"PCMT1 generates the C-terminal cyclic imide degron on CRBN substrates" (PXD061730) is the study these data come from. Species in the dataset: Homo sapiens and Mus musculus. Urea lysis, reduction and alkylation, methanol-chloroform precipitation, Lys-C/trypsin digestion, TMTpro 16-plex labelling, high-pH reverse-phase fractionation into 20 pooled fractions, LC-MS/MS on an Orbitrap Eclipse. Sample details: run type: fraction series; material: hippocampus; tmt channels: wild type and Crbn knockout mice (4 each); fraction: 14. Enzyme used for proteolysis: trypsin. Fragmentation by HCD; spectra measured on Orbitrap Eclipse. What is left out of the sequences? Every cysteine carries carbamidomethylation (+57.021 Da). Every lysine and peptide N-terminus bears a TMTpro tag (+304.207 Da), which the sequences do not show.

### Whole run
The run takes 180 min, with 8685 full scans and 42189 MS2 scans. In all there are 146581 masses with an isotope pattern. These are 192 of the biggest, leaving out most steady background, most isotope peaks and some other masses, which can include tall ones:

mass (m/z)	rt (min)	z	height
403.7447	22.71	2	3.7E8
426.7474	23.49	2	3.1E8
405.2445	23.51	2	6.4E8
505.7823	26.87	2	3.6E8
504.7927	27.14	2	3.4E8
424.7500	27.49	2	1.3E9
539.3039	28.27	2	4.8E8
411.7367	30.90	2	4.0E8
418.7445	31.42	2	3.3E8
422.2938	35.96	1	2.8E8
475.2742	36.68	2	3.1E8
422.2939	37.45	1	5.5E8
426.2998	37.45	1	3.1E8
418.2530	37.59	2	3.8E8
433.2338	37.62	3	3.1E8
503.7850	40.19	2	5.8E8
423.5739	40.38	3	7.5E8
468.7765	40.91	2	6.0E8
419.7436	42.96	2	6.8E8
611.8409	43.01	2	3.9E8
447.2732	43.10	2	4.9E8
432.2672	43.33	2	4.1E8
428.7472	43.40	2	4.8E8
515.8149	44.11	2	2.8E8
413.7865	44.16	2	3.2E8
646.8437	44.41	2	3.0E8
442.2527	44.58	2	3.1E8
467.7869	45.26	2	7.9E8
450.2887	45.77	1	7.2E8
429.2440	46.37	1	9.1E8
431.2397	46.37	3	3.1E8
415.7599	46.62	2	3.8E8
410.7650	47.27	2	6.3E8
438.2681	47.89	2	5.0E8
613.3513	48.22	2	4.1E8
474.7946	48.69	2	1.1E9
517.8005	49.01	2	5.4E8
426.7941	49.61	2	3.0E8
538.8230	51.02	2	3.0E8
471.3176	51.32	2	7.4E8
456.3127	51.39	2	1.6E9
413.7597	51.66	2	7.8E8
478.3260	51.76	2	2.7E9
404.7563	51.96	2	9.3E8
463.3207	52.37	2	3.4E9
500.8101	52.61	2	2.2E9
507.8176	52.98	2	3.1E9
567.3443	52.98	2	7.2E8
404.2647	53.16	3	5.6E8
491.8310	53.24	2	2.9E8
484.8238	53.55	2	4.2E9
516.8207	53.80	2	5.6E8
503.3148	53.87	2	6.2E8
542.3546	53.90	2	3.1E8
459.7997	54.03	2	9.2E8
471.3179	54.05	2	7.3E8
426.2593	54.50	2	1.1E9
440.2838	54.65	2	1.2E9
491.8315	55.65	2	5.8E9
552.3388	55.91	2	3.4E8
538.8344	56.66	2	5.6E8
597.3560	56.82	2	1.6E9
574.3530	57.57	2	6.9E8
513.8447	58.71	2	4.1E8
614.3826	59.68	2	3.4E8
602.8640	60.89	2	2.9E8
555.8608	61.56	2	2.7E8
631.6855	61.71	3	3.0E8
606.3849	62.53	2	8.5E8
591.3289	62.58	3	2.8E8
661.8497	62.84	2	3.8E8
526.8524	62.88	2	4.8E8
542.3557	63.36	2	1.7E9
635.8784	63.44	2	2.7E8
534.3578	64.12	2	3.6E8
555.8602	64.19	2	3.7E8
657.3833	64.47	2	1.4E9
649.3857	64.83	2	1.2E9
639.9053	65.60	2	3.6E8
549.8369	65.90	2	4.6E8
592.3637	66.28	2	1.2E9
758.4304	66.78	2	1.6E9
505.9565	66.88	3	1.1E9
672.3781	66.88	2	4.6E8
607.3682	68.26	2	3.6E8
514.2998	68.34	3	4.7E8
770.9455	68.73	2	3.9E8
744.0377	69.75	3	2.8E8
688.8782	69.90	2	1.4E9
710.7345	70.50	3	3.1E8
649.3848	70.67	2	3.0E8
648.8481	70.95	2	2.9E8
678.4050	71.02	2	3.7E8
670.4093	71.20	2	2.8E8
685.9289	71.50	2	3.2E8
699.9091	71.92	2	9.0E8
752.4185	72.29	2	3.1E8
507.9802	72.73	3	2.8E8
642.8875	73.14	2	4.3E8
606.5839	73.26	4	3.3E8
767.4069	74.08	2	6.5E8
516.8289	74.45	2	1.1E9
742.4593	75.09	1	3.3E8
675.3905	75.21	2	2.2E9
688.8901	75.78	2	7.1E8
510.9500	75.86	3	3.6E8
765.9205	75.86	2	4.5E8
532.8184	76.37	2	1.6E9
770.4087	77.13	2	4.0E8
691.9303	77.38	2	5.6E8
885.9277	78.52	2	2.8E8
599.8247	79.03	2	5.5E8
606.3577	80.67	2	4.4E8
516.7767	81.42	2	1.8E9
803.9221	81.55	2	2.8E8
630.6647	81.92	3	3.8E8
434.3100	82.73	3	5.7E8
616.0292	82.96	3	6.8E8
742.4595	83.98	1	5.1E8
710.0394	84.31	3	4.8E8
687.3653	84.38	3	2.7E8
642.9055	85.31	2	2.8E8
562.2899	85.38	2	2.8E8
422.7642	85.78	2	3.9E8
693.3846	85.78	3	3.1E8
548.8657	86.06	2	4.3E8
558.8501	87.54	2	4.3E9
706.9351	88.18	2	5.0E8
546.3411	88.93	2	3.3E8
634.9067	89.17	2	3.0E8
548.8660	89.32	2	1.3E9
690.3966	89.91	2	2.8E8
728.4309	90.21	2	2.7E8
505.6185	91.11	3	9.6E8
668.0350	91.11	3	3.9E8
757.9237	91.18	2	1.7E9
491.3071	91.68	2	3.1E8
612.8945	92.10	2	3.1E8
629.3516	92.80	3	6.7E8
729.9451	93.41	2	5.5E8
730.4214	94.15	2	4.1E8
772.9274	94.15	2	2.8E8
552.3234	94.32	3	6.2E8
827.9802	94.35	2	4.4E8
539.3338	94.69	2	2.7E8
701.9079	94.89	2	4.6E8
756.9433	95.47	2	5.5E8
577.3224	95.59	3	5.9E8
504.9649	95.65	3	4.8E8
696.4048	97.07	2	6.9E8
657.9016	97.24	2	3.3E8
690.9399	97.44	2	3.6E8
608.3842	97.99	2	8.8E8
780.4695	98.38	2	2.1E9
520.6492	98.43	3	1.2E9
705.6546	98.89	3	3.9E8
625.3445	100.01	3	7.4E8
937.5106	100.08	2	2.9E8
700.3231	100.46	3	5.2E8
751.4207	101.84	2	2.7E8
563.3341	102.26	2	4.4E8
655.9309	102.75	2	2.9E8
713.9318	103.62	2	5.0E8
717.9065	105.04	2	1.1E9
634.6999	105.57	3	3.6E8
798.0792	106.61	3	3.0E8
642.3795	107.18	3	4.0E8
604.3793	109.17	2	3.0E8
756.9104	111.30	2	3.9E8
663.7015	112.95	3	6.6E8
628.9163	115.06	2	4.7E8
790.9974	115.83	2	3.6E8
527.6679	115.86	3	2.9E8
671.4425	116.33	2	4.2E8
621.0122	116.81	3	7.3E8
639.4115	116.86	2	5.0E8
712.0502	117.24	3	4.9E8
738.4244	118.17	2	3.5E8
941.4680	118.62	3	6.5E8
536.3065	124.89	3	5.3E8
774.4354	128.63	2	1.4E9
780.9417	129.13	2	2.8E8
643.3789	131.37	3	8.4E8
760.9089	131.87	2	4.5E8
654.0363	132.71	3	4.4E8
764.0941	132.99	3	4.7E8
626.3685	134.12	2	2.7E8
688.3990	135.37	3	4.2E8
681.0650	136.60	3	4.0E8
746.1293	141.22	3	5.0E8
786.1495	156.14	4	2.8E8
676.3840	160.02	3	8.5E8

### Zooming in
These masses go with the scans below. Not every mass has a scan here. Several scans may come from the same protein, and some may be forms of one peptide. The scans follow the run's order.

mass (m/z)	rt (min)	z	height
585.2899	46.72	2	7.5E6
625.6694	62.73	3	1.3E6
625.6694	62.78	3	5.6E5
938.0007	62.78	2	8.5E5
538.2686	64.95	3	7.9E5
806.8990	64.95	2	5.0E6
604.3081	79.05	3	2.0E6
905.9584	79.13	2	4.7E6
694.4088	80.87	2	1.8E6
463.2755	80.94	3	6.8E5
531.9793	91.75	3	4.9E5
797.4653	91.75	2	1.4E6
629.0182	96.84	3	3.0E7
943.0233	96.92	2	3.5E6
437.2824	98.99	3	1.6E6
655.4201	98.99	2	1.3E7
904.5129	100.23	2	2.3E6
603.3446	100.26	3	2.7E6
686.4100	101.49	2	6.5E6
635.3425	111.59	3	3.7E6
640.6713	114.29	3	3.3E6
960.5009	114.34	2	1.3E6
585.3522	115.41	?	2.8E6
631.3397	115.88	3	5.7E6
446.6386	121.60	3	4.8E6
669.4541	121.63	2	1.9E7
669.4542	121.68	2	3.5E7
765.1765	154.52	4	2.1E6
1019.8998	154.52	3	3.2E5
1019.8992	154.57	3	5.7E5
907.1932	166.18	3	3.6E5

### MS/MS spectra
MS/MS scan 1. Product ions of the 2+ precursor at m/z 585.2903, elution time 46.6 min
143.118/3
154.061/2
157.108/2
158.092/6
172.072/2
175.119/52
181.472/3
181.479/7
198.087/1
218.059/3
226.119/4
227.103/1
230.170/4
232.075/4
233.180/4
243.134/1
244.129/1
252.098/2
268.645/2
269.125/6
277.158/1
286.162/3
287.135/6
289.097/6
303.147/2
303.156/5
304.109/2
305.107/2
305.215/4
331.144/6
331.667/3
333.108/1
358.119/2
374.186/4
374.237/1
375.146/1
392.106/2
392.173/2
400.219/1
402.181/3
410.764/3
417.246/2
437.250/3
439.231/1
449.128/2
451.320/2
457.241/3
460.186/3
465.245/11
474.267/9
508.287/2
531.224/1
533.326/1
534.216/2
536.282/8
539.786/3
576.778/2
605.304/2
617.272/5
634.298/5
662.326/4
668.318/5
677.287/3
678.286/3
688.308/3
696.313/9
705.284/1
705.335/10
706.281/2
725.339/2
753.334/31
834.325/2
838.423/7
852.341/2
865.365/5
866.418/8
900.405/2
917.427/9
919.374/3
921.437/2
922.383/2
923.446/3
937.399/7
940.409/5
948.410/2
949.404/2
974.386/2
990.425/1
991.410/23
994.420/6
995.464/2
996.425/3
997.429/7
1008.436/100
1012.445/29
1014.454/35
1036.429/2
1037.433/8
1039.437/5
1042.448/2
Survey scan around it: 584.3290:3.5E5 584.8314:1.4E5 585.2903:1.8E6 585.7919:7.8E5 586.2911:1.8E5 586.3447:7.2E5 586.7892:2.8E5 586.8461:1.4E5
Peak annotations: y1-H2O+ 157.108 | y1-NH3+ 158.092 | y1+ 175.119 | y2-NH3+ 287.135 | internal-ACG 289.097 | cleaved tag 305.215 | internal-CGI 331.144 | y3-NH3+ 400.219 | internal-ACGI 402.181 | y3+ 417.246 | a1+ 437.250 | y4-NH3+ 457.241 | internal-CGIE 460.186 | b1+ 465.245 | y4+ 474.267 | a2+ 508.287 | b2+ 536.282 | prec-NH3++ 576.778 | y5-NH3+ 617.272 | y5+ 634.298 | a3+ 668.318 | y6-NH3+ 688.308 | b3+ 696.313 | y6+ 705.335 | a4+ 725.339 | b4+ 753.334 | a5+ 838.423 | b5+ 866.418 | b6+ 995.464
Assignment: CACGIER
Assignment confidence: 99%
Source protein: Contactin-associated protein-like 2 (Cntnap2, Q9CPW0)

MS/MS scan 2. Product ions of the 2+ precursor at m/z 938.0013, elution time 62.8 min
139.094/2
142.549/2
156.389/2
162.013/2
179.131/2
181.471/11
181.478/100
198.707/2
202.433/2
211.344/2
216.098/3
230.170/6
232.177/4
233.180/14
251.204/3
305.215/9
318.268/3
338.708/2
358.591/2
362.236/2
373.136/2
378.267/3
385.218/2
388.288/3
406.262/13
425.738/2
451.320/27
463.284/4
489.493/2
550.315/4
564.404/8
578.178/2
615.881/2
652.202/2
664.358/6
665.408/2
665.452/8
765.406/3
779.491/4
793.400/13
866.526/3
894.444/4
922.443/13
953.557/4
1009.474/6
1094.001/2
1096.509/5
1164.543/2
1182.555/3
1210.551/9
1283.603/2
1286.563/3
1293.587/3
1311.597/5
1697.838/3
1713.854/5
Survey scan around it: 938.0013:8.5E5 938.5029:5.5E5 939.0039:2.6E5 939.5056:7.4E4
Peak annotations: cleaved tag 305.215 | internal-NEE 373.136 | a1+ 378.267 | b1+ 406.262 | y1+ 451.320 | b2+ 463.284 | b3+ 550.315 | y2+ 564.404 | b4+ 664.358 | y3+ 665.452 | a5+ 765.406 | y4+ 779.491 | b5+ 793.400 | y5+ 866.526 | a6+ 894.444 | b6+ 922.443 | y6+ 953.557 | b7+ 1009.474 | b8+ 1096.509 | a9+ 1182.555 | b9+ 1210.551 | a10+ 1283.603 | b10-H2O+ 1293.587 | b10+ 1311.597
Assignment: TGSNEESSNTIK
Assignment confidence: 99%
Source protein: Exophilin-5 (Exph5, Q0VAV2)

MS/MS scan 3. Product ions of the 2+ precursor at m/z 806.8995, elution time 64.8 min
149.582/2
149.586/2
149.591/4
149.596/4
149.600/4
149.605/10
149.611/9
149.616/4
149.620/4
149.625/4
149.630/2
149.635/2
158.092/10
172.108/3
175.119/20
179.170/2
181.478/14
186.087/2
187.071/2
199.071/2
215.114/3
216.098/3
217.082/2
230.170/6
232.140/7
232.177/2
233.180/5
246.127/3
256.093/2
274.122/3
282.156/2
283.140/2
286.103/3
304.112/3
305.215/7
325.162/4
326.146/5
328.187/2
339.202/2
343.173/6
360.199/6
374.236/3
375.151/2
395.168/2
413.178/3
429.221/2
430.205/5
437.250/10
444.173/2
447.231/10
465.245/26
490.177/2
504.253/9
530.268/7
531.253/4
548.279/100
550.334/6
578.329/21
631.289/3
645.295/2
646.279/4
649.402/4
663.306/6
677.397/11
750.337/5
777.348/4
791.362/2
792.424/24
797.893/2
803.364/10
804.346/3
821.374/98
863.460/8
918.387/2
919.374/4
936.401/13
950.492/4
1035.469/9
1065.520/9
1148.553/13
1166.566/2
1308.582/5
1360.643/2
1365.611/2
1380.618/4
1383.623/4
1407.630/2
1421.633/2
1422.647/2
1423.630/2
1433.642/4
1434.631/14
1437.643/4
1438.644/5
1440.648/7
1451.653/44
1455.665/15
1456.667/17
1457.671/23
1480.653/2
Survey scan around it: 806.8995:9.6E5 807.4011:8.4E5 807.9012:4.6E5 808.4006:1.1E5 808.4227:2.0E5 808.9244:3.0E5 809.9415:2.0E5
Peak annotations: y1-NH3+ 158.092 | y1+ 175.119 | internal-QG 186.087 | internal-DA 187.071 | internal-DT-H2O 199.071 | y2-NH3+ 215.114 | internal-SQ 216.098 | internal-DT 217.082 | y2+ 232.140 | internal-SDT-H2O 286.103 | internal-SDT 304.112 | cleaved tag 305.215 | internal-LVD 328.187 | y3-NH3+ 343.173 | y3+ 360.199 | internal-ASDT 375.151 | y4-H2O+ 429.221 | y4-NH3+ 430.205 | a1+ 437.250 | y4+ 447.231 | b1+ 465.245 | y5-H2O+ 530.268 | y5-NH3+ 531.253 | y5+ 548.279 | a2+ 550.334 | b2+ 578.329 | y6-H2O+ 645.295 | y6-NH3+ 646.279 | a3+ 649.402 | y6+ 663.306 | b3+ 677.397 | y7+ 750.337 | b4+ 792.424 | prec-H2O++ 797.893 | y8-H2O+ 803.364 | y8-NH3+ 804.346 | y8+ 821.374 | b5+ 863.460 | y9-H2O+ 918.387 | y9-NH3+ 919.374 | y9+ 936.401 | b6+ 950.492 | y10+ 1035.469 | b7+ 1065.520 | y11+ 1148.553 | b8+ 1166.566
Assignment: CLVDASDTSQGR
Assignment confidence: 99%
Source protein: NAD(+) hydrolase SARM1 (Sarm1, Q6PDS3)

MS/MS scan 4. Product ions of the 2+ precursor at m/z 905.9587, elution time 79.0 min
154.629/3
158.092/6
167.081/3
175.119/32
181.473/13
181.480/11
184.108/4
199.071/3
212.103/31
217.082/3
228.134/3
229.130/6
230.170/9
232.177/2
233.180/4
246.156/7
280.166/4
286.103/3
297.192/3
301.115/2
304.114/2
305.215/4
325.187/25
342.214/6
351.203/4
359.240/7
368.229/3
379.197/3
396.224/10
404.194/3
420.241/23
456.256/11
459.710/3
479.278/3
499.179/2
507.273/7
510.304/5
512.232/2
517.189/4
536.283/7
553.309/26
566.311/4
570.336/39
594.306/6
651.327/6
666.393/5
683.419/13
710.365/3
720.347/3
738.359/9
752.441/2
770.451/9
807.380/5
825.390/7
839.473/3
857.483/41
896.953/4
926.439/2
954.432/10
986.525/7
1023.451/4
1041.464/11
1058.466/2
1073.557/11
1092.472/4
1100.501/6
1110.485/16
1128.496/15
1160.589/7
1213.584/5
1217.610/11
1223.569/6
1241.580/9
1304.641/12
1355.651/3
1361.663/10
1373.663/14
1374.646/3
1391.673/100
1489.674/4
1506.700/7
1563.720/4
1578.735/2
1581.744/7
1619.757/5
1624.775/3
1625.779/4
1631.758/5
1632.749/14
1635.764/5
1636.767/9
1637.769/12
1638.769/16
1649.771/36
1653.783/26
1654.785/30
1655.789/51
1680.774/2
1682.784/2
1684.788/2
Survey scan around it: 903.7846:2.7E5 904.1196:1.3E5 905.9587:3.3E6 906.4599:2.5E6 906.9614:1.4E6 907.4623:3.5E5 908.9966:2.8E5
Peak annotations: y1-NH3+ 158.092 | y1+ 175.119 | internal-PN-CO 184.108 | internal-SE-H2O 199.071 | internal-PN 212.103 | internal-SE 217.082 | internal-NL 228.134 | y2-NH3+ 229.130 | y2+ 246.156 | internal-SSE-H2O 286.103 | internal-SSE 304.114 | cleaved tag 305.215 | internal-LPN 325.187 | y3-NH3+ 342.214 | y3+ 359.240 | internal-PNLA 396.224 | b1+ 420.241 | y4-NH3+ 456.256 | a2+ 479.278 | b2+ 507.273 | y5-NH3+ 553.309 | a3+ 566.311 | y5+ 570.336 | b3+ 594.306 | b4+ 651.327 | y6-NH3+ 666.393 | y6+ 683.419 | a5+ 710.365 | b5-H2O+ 720.347 | b5+ 738.359 | y7-H2O+ 752.441 | y7+ 770.451 | b6-H2O+ 807.380 | b6+ 825.390 | y8-H2O+ 839.473 | y8+ 857.483 | prec-H2O++ 896.953 | a7+ 926.439 | b7+ 954.432 | y9+ 986.525 | b8-H2O+ 1023.451 | b8+ 1041.464 | y10+ 1073.557 | a9+ 1100.501 | b9-H2O+ 1110.485 | b9+ 1128.496 | y11+ 1160.589 | a10+ 1213.584 | y12+ 1217.610 | b10-H2O+ 1223.569 | b10+ 1241.580 | y13+ 1304.641 | y14-H2O+ 1373.663 | y14-NH3+ 1374.646 | y14+ 1391.673 | b14-NH3+ 1619.757
Assignment: N(+0.98)SSGSSESSLPNLAR
Assignment confidence: 99%
Source protein: AP2-associated protein kinase 1 (Aak1, Q3UHJ0)

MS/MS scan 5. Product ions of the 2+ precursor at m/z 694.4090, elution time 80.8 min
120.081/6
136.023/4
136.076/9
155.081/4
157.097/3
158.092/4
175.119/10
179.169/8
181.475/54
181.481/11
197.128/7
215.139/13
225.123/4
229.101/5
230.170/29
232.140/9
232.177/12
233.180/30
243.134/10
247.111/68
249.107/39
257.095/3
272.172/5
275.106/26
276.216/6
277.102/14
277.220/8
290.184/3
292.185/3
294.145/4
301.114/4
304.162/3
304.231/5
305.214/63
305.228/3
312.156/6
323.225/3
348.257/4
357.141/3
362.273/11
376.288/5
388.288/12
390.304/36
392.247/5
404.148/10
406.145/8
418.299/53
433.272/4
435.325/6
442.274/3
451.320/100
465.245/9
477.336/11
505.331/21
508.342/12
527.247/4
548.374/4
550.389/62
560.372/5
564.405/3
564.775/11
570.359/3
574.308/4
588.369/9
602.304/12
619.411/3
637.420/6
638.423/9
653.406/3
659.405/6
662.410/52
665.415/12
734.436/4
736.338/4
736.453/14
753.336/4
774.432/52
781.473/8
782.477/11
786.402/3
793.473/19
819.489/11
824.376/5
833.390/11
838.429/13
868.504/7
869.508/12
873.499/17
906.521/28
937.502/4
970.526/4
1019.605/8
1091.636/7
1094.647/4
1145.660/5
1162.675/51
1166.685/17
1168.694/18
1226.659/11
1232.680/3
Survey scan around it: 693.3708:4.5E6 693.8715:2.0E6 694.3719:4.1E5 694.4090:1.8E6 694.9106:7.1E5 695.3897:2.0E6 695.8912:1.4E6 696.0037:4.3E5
Peak annotations: cleaved tag 305.214 | a1+ 390.304 | b1+ 418.299 | y1+ 451.320 | a2+ 477.336 | b2+ 505.331 | y2+ 550.389 | b3-CH4SO+ 588.369 | b4-CH4SO+ 659.405 | prec-CH4SO++ 662.410 | y3+ 665.415 | y4+ 736.453 | b5-CH4SO+ 774.432 | y5-CH4SO+ 819.489 | b5+ 838.429 | b6-CH4SO+ 873.499 | y6-CH4SO+ 906.521 | b6+ 937.502 | y6+ 970.526
Assignment: ISM(+15.99)ADVK
Assignment confidence: 99%
Source protein: Scaffold protein ILK (Ilk, O55222)

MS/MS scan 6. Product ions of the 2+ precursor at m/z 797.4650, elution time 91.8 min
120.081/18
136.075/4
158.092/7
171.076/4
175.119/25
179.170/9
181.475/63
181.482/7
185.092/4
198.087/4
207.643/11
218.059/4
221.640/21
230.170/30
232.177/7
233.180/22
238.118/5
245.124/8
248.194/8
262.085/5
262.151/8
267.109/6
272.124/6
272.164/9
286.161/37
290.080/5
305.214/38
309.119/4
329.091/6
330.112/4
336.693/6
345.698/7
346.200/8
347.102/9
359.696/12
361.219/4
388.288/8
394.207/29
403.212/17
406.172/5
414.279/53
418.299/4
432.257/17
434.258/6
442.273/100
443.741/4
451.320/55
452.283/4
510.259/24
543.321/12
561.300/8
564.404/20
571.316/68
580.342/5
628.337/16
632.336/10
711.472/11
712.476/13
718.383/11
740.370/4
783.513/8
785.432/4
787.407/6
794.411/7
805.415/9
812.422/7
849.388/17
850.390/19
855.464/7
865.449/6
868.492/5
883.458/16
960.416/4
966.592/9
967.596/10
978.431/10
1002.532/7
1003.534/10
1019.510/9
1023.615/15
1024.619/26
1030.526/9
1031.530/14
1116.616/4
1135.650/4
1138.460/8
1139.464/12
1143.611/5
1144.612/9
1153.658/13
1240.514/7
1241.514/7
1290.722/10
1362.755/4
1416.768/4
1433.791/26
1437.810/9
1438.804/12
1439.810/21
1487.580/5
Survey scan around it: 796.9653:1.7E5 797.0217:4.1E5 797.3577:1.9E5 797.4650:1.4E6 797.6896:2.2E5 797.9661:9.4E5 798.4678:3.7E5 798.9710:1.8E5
Peak annotations: imm(F) 120.081 | cleaved tag 305.214 | a1+ 414.279 | b1+ 442.273 | y1+ 451.320 | a2+ 543.321 | y2+ 564.404 | b2+ 571.316 | b3+ 628.337 | y3+ 711.472 | b5-H2O+ 794.411 | b5+ 812.422 | a6+ 855.464 | b6-H2O+ 865.449 | b6+ 883.458 | y6+ 966.592 | y6+ 13C 967.596 | a7+ 1002.532 | y7+ 1023.615 | b7+ 1030.526 | b8+ 1143.611
Assignment: HEGPSAFLK
Assignment confidence: 99%
Source protein: Mitochondrial glutamate carrier 1 (Slc25a22, Q9D6M3)

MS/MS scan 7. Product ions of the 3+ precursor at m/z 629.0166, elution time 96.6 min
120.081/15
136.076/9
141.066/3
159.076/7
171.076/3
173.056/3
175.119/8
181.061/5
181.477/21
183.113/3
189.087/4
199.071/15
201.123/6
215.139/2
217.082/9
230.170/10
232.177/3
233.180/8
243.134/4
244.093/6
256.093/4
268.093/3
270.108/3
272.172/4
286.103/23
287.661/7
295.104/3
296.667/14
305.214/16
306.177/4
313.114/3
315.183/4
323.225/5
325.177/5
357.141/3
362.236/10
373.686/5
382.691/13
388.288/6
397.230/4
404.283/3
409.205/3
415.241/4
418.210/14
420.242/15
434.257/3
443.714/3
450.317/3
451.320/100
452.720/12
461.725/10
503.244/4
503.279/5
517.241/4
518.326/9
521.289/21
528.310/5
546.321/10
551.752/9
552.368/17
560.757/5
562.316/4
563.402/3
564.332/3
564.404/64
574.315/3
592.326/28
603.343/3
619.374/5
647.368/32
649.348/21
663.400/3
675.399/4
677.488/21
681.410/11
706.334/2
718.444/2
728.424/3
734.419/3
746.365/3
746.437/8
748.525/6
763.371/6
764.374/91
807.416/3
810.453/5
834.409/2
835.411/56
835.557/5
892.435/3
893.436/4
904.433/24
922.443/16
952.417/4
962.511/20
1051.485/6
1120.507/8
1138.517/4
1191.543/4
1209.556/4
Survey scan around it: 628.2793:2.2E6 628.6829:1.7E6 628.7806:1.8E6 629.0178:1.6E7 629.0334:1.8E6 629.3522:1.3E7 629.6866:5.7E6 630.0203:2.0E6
Peak annotations: cleaved tag 305.214 | b1+ 362.236 | y1+ 451.320 | a3+ 518.326 | b3-H2O+ 528.310 | b3+ 546.321 | y2+ 552.368 | a4+ 619.374 | b4+ 647.368 | y3-H2O+ 663.400 | y3+ 681.410 | a5+ 718.444 | b5-H2O+ 728.424 | b5+ 746.437 | y4+ 810.453 | b7+ 962.511
Assignment: GPSTVTDLEETK
Assignment confidence: 99%
Source protein: AP-2 complex subunit alpha-2 (Ap2a2, P17427)
Probable second peptide in the scan: DTAGDASESALLK, charge 3, m/z 629.35; its peaks: b2+ 521.289 | y2+ 564.404 | b3+ 592.326 | b4+ 649.348 | y3+ 677.488 | y4+ 748.525 | b5+ 764.374 | b6+ 835.411 | y5+ 835.557 | b7+ 922.443 | b8+ 1051.485 | b9+ 1138.517 | b10+ 1209.556

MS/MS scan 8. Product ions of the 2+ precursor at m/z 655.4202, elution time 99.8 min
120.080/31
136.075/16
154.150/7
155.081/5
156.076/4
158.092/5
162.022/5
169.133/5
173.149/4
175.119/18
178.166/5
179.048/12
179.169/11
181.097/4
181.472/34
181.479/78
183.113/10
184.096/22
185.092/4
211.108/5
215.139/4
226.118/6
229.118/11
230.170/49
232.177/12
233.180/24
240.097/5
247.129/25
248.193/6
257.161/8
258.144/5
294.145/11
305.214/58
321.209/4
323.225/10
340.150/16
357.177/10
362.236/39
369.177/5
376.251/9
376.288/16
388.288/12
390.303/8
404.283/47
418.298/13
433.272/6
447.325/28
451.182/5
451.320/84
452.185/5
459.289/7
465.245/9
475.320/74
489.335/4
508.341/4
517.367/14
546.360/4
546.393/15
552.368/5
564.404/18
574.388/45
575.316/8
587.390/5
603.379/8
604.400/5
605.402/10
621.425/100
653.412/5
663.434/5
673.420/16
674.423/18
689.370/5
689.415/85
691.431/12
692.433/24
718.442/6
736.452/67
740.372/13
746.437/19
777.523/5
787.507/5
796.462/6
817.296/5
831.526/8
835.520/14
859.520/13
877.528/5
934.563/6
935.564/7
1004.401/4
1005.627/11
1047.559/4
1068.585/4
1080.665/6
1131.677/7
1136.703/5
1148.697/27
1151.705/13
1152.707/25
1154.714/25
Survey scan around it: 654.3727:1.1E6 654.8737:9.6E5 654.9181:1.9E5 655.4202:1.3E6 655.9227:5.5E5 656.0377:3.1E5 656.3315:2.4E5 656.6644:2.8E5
Peak annotations: cleaved tag 305.214 | a1+ 390.303 | b1+ 418.298 | a2+ 447.325 | y1+ 451.320 | b2+ 475.320 | y2+ 508.341 | a3+ 546.393 | b3+ 574.388 | y3-NH3+ 604.400 | y3+ 621.425 | b4+ 689.415 | y4-H2O+ 718.442 | y4+ 736.452 | a6+ 831.526 | y5+ 835.520 | b6+ 859.520
Assignment: LGVDIGK
Assignment confidence: 95%
Source protein: ADP/ATP translocase 4 (Slc25a31, Q3V132)

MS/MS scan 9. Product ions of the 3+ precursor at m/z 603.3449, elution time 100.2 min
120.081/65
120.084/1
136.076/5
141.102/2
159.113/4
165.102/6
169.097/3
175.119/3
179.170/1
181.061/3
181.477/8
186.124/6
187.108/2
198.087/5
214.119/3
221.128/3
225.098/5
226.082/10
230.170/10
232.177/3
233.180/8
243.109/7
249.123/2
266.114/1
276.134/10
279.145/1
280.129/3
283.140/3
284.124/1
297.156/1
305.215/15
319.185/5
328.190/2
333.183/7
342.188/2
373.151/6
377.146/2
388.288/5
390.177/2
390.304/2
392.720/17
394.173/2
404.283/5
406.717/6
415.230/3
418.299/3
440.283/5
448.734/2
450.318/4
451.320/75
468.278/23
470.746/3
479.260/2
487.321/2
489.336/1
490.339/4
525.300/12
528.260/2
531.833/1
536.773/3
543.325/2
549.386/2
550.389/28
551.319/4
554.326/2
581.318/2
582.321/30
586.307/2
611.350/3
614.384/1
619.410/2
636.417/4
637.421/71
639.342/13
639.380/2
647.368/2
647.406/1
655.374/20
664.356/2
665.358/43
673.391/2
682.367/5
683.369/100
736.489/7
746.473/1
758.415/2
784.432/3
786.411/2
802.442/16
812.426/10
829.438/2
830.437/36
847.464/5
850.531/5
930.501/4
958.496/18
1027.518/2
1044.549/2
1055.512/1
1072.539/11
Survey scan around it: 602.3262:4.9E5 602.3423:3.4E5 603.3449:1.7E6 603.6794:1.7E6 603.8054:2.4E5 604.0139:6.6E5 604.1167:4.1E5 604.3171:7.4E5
Peak annotations: imm(F) 120.081 | imm(Y) 136.076 | internal-VS-CO 159.113 | internal-VS-H2O 169.097 | internal-NV-CO 186.124 | internal-VS 187.108 | internal-NV 214.119 | internal-TF-CO 221.128 | internal-QN 243.109 | internal-TF 249.123 | internal-FQ 276.134 | cleaved tag 305.215 | internal-FQN 390.177 | a1+ 440.283 | y1+ 451.320 | b1+ 468.278 | b2+ 525.300 | y2+ 550.389 | a3+ 554.326 | b3+ 582.321 | y3-H2O+ 619.410 | y3+ 637.421 | a4+ 655.374 | b4-H2O+ 665.358 | b4+ 683.369 | y4+ 736.489 | a5+ 802.442 | b5-H2O+ 812.426 | b5+ 830.437 | y5+ 850.531 | a6+ 930.501 | b6+ 958.496 | a7+ 1044.549 | b7-NH3+ 1055.512 | b7+ 1072.539
Assignment: YGGTFQNVSVK
Assignment confidence: 99%
Source protein: AP-2 complex subunit alpha-2 (Ap2a2, P17427)

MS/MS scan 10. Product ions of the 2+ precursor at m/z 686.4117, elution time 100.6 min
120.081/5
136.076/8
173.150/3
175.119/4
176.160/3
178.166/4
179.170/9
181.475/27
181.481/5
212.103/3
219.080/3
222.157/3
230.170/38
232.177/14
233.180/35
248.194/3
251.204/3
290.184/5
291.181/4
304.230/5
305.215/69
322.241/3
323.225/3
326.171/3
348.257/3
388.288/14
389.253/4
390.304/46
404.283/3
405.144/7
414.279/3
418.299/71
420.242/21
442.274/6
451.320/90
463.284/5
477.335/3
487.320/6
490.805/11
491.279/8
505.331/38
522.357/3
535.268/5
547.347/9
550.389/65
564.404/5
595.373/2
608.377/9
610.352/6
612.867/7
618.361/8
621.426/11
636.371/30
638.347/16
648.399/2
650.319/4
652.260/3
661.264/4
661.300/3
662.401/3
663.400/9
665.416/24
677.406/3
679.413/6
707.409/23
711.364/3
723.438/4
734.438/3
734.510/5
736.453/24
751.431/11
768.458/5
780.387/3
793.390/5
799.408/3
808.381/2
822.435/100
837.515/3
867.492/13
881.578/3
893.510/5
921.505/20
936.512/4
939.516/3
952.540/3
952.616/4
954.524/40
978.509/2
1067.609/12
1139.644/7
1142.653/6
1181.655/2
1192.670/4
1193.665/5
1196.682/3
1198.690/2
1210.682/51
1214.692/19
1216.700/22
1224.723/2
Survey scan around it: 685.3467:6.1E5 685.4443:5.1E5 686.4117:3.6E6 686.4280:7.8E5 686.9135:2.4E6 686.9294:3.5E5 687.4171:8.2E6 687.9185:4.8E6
Relative to scan 5, this peptide measures about 15.99 Da lighter. Shared peaks include scan 5's b1+, b2+, y1+, y2+, y3+ and y4+. Moved by the same mass: that scan's b5+ to 822.435, b6+ to 921.505, y6+ to 954.524.
Peak annotations: internal-SM 219.080 | cleaved tag 305.215 | a1+ 390.304 | internal-SMAD 405.144 | b1+ 418.299 | y1+ 451.320 | a2+ 477.335 | b2-H2O+ 487.320 | b2+ 505.331 | y2+ 550.389 | a3+ 608.377 | b3-H2O+ 618.361 | b3+ 636.371 | y3+ 665.416 | prec-H2O++ 677.406 | a4+ 679.413 | b4+ 707.409 | y4+ 736.453 | b5+ 822.435 | y5+ 867.492 | a6+ 893.510 | b6+ 921.505 | y6-H2O+ 936.512 | y6+ 954.524
Assignment: ISMADVK
Assignment confidence: 99%
Source protein: Scaffold protein ILK (Ilk, O55222)

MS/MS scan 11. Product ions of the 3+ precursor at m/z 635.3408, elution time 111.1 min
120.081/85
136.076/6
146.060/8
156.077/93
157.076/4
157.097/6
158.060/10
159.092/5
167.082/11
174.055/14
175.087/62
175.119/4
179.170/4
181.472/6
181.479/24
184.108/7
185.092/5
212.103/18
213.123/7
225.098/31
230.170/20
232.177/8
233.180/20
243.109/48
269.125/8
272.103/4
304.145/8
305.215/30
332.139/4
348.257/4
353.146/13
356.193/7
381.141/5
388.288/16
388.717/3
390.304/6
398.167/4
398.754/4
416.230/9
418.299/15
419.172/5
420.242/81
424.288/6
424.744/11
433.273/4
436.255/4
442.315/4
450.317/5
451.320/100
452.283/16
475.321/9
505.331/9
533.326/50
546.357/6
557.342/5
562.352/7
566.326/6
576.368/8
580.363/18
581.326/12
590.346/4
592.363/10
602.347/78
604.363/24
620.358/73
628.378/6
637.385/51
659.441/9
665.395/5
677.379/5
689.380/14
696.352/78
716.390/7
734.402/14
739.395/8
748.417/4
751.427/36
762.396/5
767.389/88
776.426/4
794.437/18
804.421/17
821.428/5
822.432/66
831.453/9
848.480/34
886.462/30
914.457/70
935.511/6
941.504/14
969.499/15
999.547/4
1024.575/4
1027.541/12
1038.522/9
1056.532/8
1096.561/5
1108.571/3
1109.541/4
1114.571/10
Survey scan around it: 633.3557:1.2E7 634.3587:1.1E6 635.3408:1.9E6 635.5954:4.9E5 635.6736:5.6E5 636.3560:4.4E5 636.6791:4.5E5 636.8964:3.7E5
Peak annotations: imm(F) 120.081 | internal-SP-CO 157.097 | imm(W) 159.092 | internal-SP-H2O 167.082 | internal-PN-CO 184.108 | internal-SP 185.092 | internal-PN 212.103 | internal-PNG 269.125 | cleaved tag 305.215 | internal-PNGE 398.167 | y5-NH3++ 416.230 | b1+ 420.242 | y5++ 424.744 | y1+ 451.320 | a2+ 505.331 | b2+ 533.326 | y2-H2O+ 562.352 | y2+ 580.363 | a3+ 592.363 | b3-H2O+ 602.347 | b3+ 620.358 | y3+ 637.385 | y4-NH3+ 734.402 | y4+ 751.427 | a4+ 794.437 | b4-H2O+ 804.421 | b4+ 822.432 | y5-NH3+ 831.453 | y5+ 848.480 | y6+ 935.511 | a5+ 941.504 | b5+ 969.499 | b6-H2O+ 1038.522 | b6+ 1056.532
Assignment: DISW(+15.99)FSPNGEK
Assignment confidence: 75%
Source protein: Neural cell adhesion molecule 1 (Ncam1, P13595), if the peptide is right

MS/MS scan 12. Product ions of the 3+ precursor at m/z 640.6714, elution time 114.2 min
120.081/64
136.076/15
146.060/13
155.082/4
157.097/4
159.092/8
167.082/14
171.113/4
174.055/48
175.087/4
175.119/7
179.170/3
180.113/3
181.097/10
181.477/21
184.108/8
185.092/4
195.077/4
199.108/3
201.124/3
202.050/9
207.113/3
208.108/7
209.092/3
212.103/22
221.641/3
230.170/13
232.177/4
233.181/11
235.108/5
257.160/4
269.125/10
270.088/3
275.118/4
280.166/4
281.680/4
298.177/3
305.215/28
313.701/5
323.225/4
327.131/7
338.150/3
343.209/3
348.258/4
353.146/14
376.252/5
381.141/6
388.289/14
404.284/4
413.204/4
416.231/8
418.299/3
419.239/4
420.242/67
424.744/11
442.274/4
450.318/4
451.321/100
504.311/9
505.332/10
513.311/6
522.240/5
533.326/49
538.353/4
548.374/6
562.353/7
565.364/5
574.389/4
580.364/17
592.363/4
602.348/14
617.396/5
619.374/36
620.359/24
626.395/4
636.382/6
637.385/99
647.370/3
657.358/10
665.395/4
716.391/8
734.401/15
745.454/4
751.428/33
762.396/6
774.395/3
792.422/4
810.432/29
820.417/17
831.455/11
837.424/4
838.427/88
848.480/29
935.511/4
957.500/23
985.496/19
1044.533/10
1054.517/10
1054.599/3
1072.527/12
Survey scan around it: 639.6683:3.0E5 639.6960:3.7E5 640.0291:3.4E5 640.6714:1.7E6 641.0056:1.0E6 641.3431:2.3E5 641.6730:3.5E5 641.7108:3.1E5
Peak annotations: imm(F) 120.081 | internal-SP-CO 157.097 | imm(W) 159.092 | internal-SP-H2O 167.082 | internal-PN-CO 184.108 | internal-SP 185.092 | internal-IS 201.124 | internal-FS-CO 207.113 | internal-PN 212.103 | internal-FS 235.108 | internal-PNG 269.125 | y2-H2O++ 281.680 | cleaved tag 305.215 | y5-NH3++ 416.231 | b1+ 420.242 | y5++ 424.744 | y1+ 451.321 | a2+ 505.332 | b2+ 533.326 | y2-H2O+ 562.353 | y2+ 580.364 | a3+ 592.363 | b3-H2O+ 602.348 | y3-H2O+ 619.374 | b3+ 620.359 | y3+ 637.385 | y4-NH3+ 734.401 | y4+ 751.428 | a4+ 810.432 | b4-H2O+ 820.417 | y5-NH3+ 831.455 | b4+ 838.427 | y5+ 848.480 | y6+ 935.511 | a5+ 957.500 | b5+ 985.496 | a6+ 1044.533 | b6-H2O+ 1054.517 | b6+ 1072.527
Assignment: DISW(+31.99)FSPNGEK
Assignment confidence: 90%
Source protein: Neural cell adhesion molecule 1 (Ncam1, P13595)

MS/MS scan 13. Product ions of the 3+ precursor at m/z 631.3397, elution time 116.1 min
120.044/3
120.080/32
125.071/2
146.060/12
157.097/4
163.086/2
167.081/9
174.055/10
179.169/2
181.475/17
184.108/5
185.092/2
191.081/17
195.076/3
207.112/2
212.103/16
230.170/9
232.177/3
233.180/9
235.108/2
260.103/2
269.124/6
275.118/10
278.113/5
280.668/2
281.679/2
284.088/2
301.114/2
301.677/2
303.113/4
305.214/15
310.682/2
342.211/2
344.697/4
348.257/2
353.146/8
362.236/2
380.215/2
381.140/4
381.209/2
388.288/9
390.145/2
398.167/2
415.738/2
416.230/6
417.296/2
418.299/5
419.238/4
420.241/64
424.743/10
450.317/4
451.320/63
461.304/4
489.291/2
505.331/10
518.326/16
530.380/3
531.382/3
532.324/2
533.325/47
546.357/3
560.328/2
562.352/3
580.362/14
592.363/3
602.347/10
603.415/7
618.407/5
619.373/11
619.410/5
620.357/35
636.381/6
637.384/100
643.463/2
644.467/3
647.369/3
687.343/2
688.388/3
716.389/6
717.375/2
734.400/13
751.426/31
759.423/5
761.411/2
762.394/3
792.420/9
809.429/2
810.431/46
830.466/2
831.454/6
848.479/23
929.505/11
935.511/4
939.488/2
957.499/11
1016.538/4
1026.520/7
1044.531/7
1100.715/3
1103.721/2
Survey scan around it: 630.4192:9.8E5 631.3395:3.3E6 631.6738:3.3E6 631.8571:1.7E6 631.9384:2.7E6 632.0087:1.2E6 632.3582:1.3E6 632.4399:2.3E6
Relative to scan 12, this peptide measures about 28.00 Da lighter. Recurring here: scan 12's b3+, y1+, y2+, y3+, y4+, y5+, y5++ and y6+. Moved by the same mass: that scan's b4+ to 810.431, b5+ to 957.499, b6+ to 1044.531.
Peak annotations: imm(F) 120.080 | internal-SP-CO 157.097 | internal-SP-H2O 167.081 | internal-PN-CO 184.108 | internal-SP 185.092 | internal-FS-CO 207.112 | internal-PN 212.103 | internal-FS 235.108 | internal-SW(+3.99)-H2O 260.103 | internal-PNG 269.124 | internal-SW(+3.99) 278.113 | y2-H2O++ 281.679 | internal-NGE 301.114 | cleaved tag 305.214 | y3-NH3++ 310.682 | internal-PNGE 398.167 | y5-H2O++ 415.738 | y5-NH3++ 416.230 | b1+ 420.241 | y5++ 424.743 | y1+ 451.320 | a2+ 505.331 | b2+ 533.325 | y2-H2O+ 562.352 | y2+ 580.362 | a3+ 592.363 | b3-H2O+ 602.347 | y3-H2O+ 619.373 | b3+ 620.357 | y3+ 637.384 | y4-NH3+ 734.400 | y4+ 751.426 | b4-H2O+ 792.420 | b4+ 810.431 | y5-H2O+ 830.466 | y5-NH3+ 831.454 | y5+ 848.479 | a5+ 929.505 | y6+ 935.511 | b5-H2O+ 939.488 | b5+ 957.499 | a6+ 1016.538 | b6-H2O+ 1026.520 | b6+ 1044.531
Assignment: DISW(+3.99)FSPNGEK
Assignment confidence: 90%
Source protein: Neural cell adhesion molecule 1 (Ncam1, P13595)

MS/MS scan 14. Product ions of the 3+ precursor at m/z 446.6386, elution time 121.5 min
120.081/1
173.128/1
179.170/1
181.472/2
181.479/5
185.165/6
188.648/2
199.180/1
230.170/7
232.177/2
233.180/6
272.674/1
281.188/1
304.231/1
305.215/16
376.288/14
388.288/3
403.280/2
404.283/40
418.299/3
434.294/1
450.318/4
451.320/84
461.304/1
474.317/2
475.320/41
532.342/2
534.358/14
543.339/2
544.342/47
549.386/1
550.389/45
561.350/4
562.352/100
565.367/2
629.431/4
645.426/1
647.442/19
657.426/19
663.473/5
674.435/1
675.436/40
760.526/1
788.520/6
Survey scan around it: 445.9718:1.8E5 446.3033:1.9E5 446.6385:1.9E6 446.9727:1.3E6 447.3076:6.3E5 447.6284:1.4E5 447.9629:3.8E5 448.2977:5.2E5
Peak annotations: cleaved tag 305.215 | a1+ 376.288 | b1+ 404.283 | y1-NH3+ 434.294 | y1+ 451.320 | b2+ 475.320 | a3+ 534.358 | b3-H2O+ 544.342 | y2+ 550.389 | b3+ 562.352 | a4+ 647.442 | b4-H2O+ 657.426 | y3+ 663.473 | b4+ 675.436 | a5+ 760.526 | b5+ 788.520
Assignment: VASLLVK
Assignment confidence: 99%
Source protein: Hypoxanthine-guanine phosphoribosyltransferase (Hprt1, P00493) (or a close relative)

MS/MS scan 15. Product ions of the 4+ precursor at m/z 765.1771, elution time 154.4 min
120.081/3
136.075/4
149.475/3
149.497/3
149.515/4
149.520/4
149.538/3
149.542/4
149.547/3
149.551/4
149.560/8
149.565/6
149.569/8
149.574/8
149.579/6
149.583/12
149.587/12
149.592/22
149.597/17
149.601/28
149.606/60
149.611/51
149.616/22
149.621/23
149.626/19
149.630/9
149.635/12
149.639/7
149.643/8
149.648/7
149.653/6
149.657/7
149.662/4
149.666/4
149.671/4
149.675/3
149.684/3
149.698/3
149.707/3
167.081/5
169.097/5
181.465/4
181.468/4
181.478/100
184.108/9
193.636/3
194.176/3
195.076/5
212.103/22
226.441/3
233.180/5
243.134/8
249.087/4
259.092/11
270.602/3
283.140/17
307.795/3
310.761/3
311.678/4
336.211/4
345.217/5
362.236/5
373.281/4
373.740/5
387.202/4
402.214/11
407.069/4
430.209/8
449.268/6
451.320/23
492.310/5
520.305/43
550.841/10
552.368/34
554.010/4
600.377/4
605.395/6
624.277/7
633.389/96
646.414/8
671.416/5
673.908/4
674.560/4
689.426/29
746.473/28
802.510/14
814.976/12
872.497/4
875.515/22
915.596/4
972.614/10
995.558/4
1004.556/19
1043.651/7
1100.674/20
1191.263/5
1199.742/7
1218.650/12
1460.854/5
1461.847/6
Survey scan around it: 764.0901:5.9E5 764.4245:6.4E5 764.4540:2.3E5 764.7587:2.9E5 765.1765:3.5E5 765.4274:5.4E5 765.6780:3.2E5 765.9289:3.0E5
Peak annotations: imm(F) 120.081 | internal-NPA 283.140 | y3-H2O++ 336.211 | y3++ 345.217 | b1+ 362.236 | internal-PANF 430.209 | b2+ 449.268 | y1+ 451.320 | a3+ 492.310 | b3+ 520.305 | y8++ 550.841 | y2+ 552.368 | y9++ 600.377 | a4+ 605.395 | b4+ 633.389 | y3-H2O+ 671.416 | y10++ 673.908 | y3+ 689.426 | b5+ 746.473 | y4+ 802.510 | y13++ 814.976 | b6+ 875.515 | y5+ 915.596 | y6+ 972.614 | b7+ 1004.556 | y7+ 1043.651 | y8+ 1100.674 | y9+ 1199.742 | b9+ 1218.650 | y11+ 1460.854 | y11+ 13C 1461.847
Assignment: GSALLEEVDPNPANFVGAGIIHTK
Assignment confidence: 99%
Source protein: AP-2 complex subunit alpha-2 (Ap2a2, P17427)

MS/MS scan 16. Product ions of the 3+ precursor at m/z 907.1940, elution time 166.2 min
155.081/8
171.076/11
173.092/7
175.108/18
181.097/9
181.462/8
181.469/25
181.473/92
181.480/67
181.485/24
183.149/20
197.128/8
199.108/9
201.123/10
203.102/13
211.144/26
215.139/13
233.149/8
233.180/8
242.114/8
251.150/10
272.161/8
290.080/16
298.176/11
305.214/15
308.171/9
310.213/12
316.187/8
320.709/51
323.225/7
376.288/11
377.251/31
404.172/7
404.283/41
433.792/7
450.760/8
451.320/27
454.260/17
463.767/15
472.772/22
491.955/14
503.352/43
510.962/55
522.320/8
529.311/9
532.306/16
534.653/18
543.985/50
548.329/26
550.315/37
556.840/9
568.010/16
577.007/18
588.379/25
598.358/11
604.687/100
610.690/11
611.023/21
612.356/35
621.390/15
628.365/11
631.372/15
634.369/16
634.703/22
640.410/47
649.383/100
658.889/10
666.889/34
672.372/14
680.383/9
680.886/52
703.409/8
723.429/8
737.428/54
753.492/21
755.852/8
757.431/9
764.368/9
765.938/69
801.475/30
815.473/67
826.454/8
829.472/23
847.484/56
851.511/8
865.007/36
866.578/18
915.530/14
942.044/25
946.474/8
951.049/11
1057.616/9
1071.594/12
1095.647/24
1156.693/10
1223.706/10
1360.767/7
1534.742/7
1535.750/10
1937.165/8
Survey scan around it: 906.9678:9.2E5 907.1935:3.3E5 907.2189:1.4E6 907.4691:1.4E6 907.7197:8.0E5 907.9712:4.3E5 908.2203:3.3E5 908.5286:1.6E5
Peak annotations: y2-H2O+ 215.139 | y2+ 233.149 | internal-VTA 272.161 | cleaved tag 305.214 | internal-HLG 308.171 | y3-H2O+ 316.187 | b3++ 320.709 | a1+ 376.288 | b4++ 377.251 | b1+ 404.283 | b5++ 433.792 | b2+ 503.352 | b7++ 548.329 | b8++ 612.356 | b3+ 640.410 | b9-NH3++ 672.372 | b9++ 680.886 | b10++ 737.428 | b4+ 753.492 | b11-NH3++ 757.431 | b11++ 765.938 | y8-H2O+ 801.475 | b12++ 815.473 | b13++ 865.007 | b5+ 866.578 | b14++ 915.530 | b15-H2O++ 942.044 | b15++ 951.049 | b18-H2O++ 1071.594 | b7+ 1095.647 | b8+ 1223.706 | b9+ 1360.767
Assignment: VVHLLNDQHLGVVTAATSLITTL
Assignment confidence: 99%
Source protein: AP-2 complex subunit alpha-2 (Ap2a2, P17427)

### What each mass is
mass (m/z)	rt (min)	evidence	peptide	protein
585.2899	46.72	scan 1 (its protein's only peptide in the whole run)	CACGIER	Cntnap2 (rests on one peptide)
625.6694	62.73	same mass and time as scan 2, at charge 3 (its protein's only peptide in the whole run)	TGSNEESSNTIK	Exph5 (rests on one peptide)
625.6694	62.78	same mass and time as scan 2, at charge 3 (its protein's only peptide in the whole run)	TGSNEESSNTIK	Exph5 (rests on one peptide)
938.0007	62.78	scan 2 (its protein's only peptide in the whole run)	TGSNEESSNTIK	Exph5 (rests on one peptide)
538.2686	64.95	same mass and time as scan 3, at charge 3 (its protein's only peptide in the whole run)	CLVDASDTSQGR	Sarm1 (rests on one peptide)
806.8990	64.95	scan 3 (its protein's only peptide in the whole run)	CLVDASDTSQGR	Sarm1 (rests on one peptide)
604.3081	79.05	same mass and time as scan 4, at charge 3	N(+0.98)SSGSSESSLPNLAR	Aak1
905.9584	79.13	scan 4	N(+0.98)SSGSSESSLPNLAR	Aak1
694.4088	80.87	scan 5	ISM(+15.99)ADVK	Ilk
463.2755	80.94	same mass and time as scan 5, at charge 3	ISM(+15.99)ADVK	Ilk
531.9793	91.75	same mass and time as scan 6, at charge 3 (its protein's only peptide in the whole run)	HEGPSAFLK	Slc25a22 (rests on one peptide)
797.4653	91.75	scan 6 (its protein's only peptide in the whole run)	HEGPSAFLK	Slc25a22 (rests on one peptide)
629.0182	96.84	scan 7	GPSTVTDLEETK	Ap2a2
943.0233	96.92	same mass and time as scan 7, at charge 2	GPSTVTDLEETK	Ap2a2
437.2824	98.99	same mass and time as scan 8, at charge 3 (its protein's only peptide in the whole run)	LGVDIGK	Slc25a31 (rests on one peptide)
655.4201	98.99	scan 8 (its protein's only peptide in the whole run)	LGVDIGK	Slc25a31 (rests on one peptide)
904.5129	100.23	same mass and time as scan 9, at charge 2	YGGTFQNVSVK	Ap2a2
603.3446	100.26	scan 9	YGGTFQNVSVK	Ap2a2
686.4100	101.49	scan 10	ISMADVK	Ilk
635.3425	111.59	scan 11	DISW(+15.99)FSPNGEK (uncertain)	Ncam1, if the peptide is right
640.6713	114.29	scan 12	DISW(+31.99)FSPNGEK	Ncam1
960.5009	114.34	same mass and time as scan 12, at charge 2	DISW(+31.99)FSPNGEK	Ncam1
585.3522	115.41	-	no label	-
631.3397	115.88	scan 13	DISW(+3.99)FSPNGEK	Ncam1
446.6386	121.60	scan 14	VASLLVK	Hprt1 (or a close relative)
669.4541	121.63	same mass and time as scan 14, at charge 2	VASLLVK	Hprt1 (or a close relative)
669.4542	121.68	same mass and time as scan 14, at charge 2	VASLLVK	Hprt1 (or a close relative)
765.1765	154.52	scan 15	GSALLEEVDPNPANFVGAGIIHTK	Ap2a2
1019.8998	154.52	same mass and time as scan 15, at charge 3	GSALLEEVDPNPANFVGAGIIHTK	Ap2a2
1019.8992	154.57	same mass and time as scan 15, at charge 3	GSALLEEVDPNPANFVGAGIIHTK	Ap2a2
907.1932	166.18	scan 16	VVHLLNDQHLGVVTAATSLITTL	Ap2a2

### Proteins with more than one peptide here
- Scans 7, 9, 15 and 16: 4 peptides of AP-2 complex subunit alpha-2 (Ap2a2, P17427). These scans cover residues 192-214, 620-631, 807-817 and 873-896 of its 938 residues.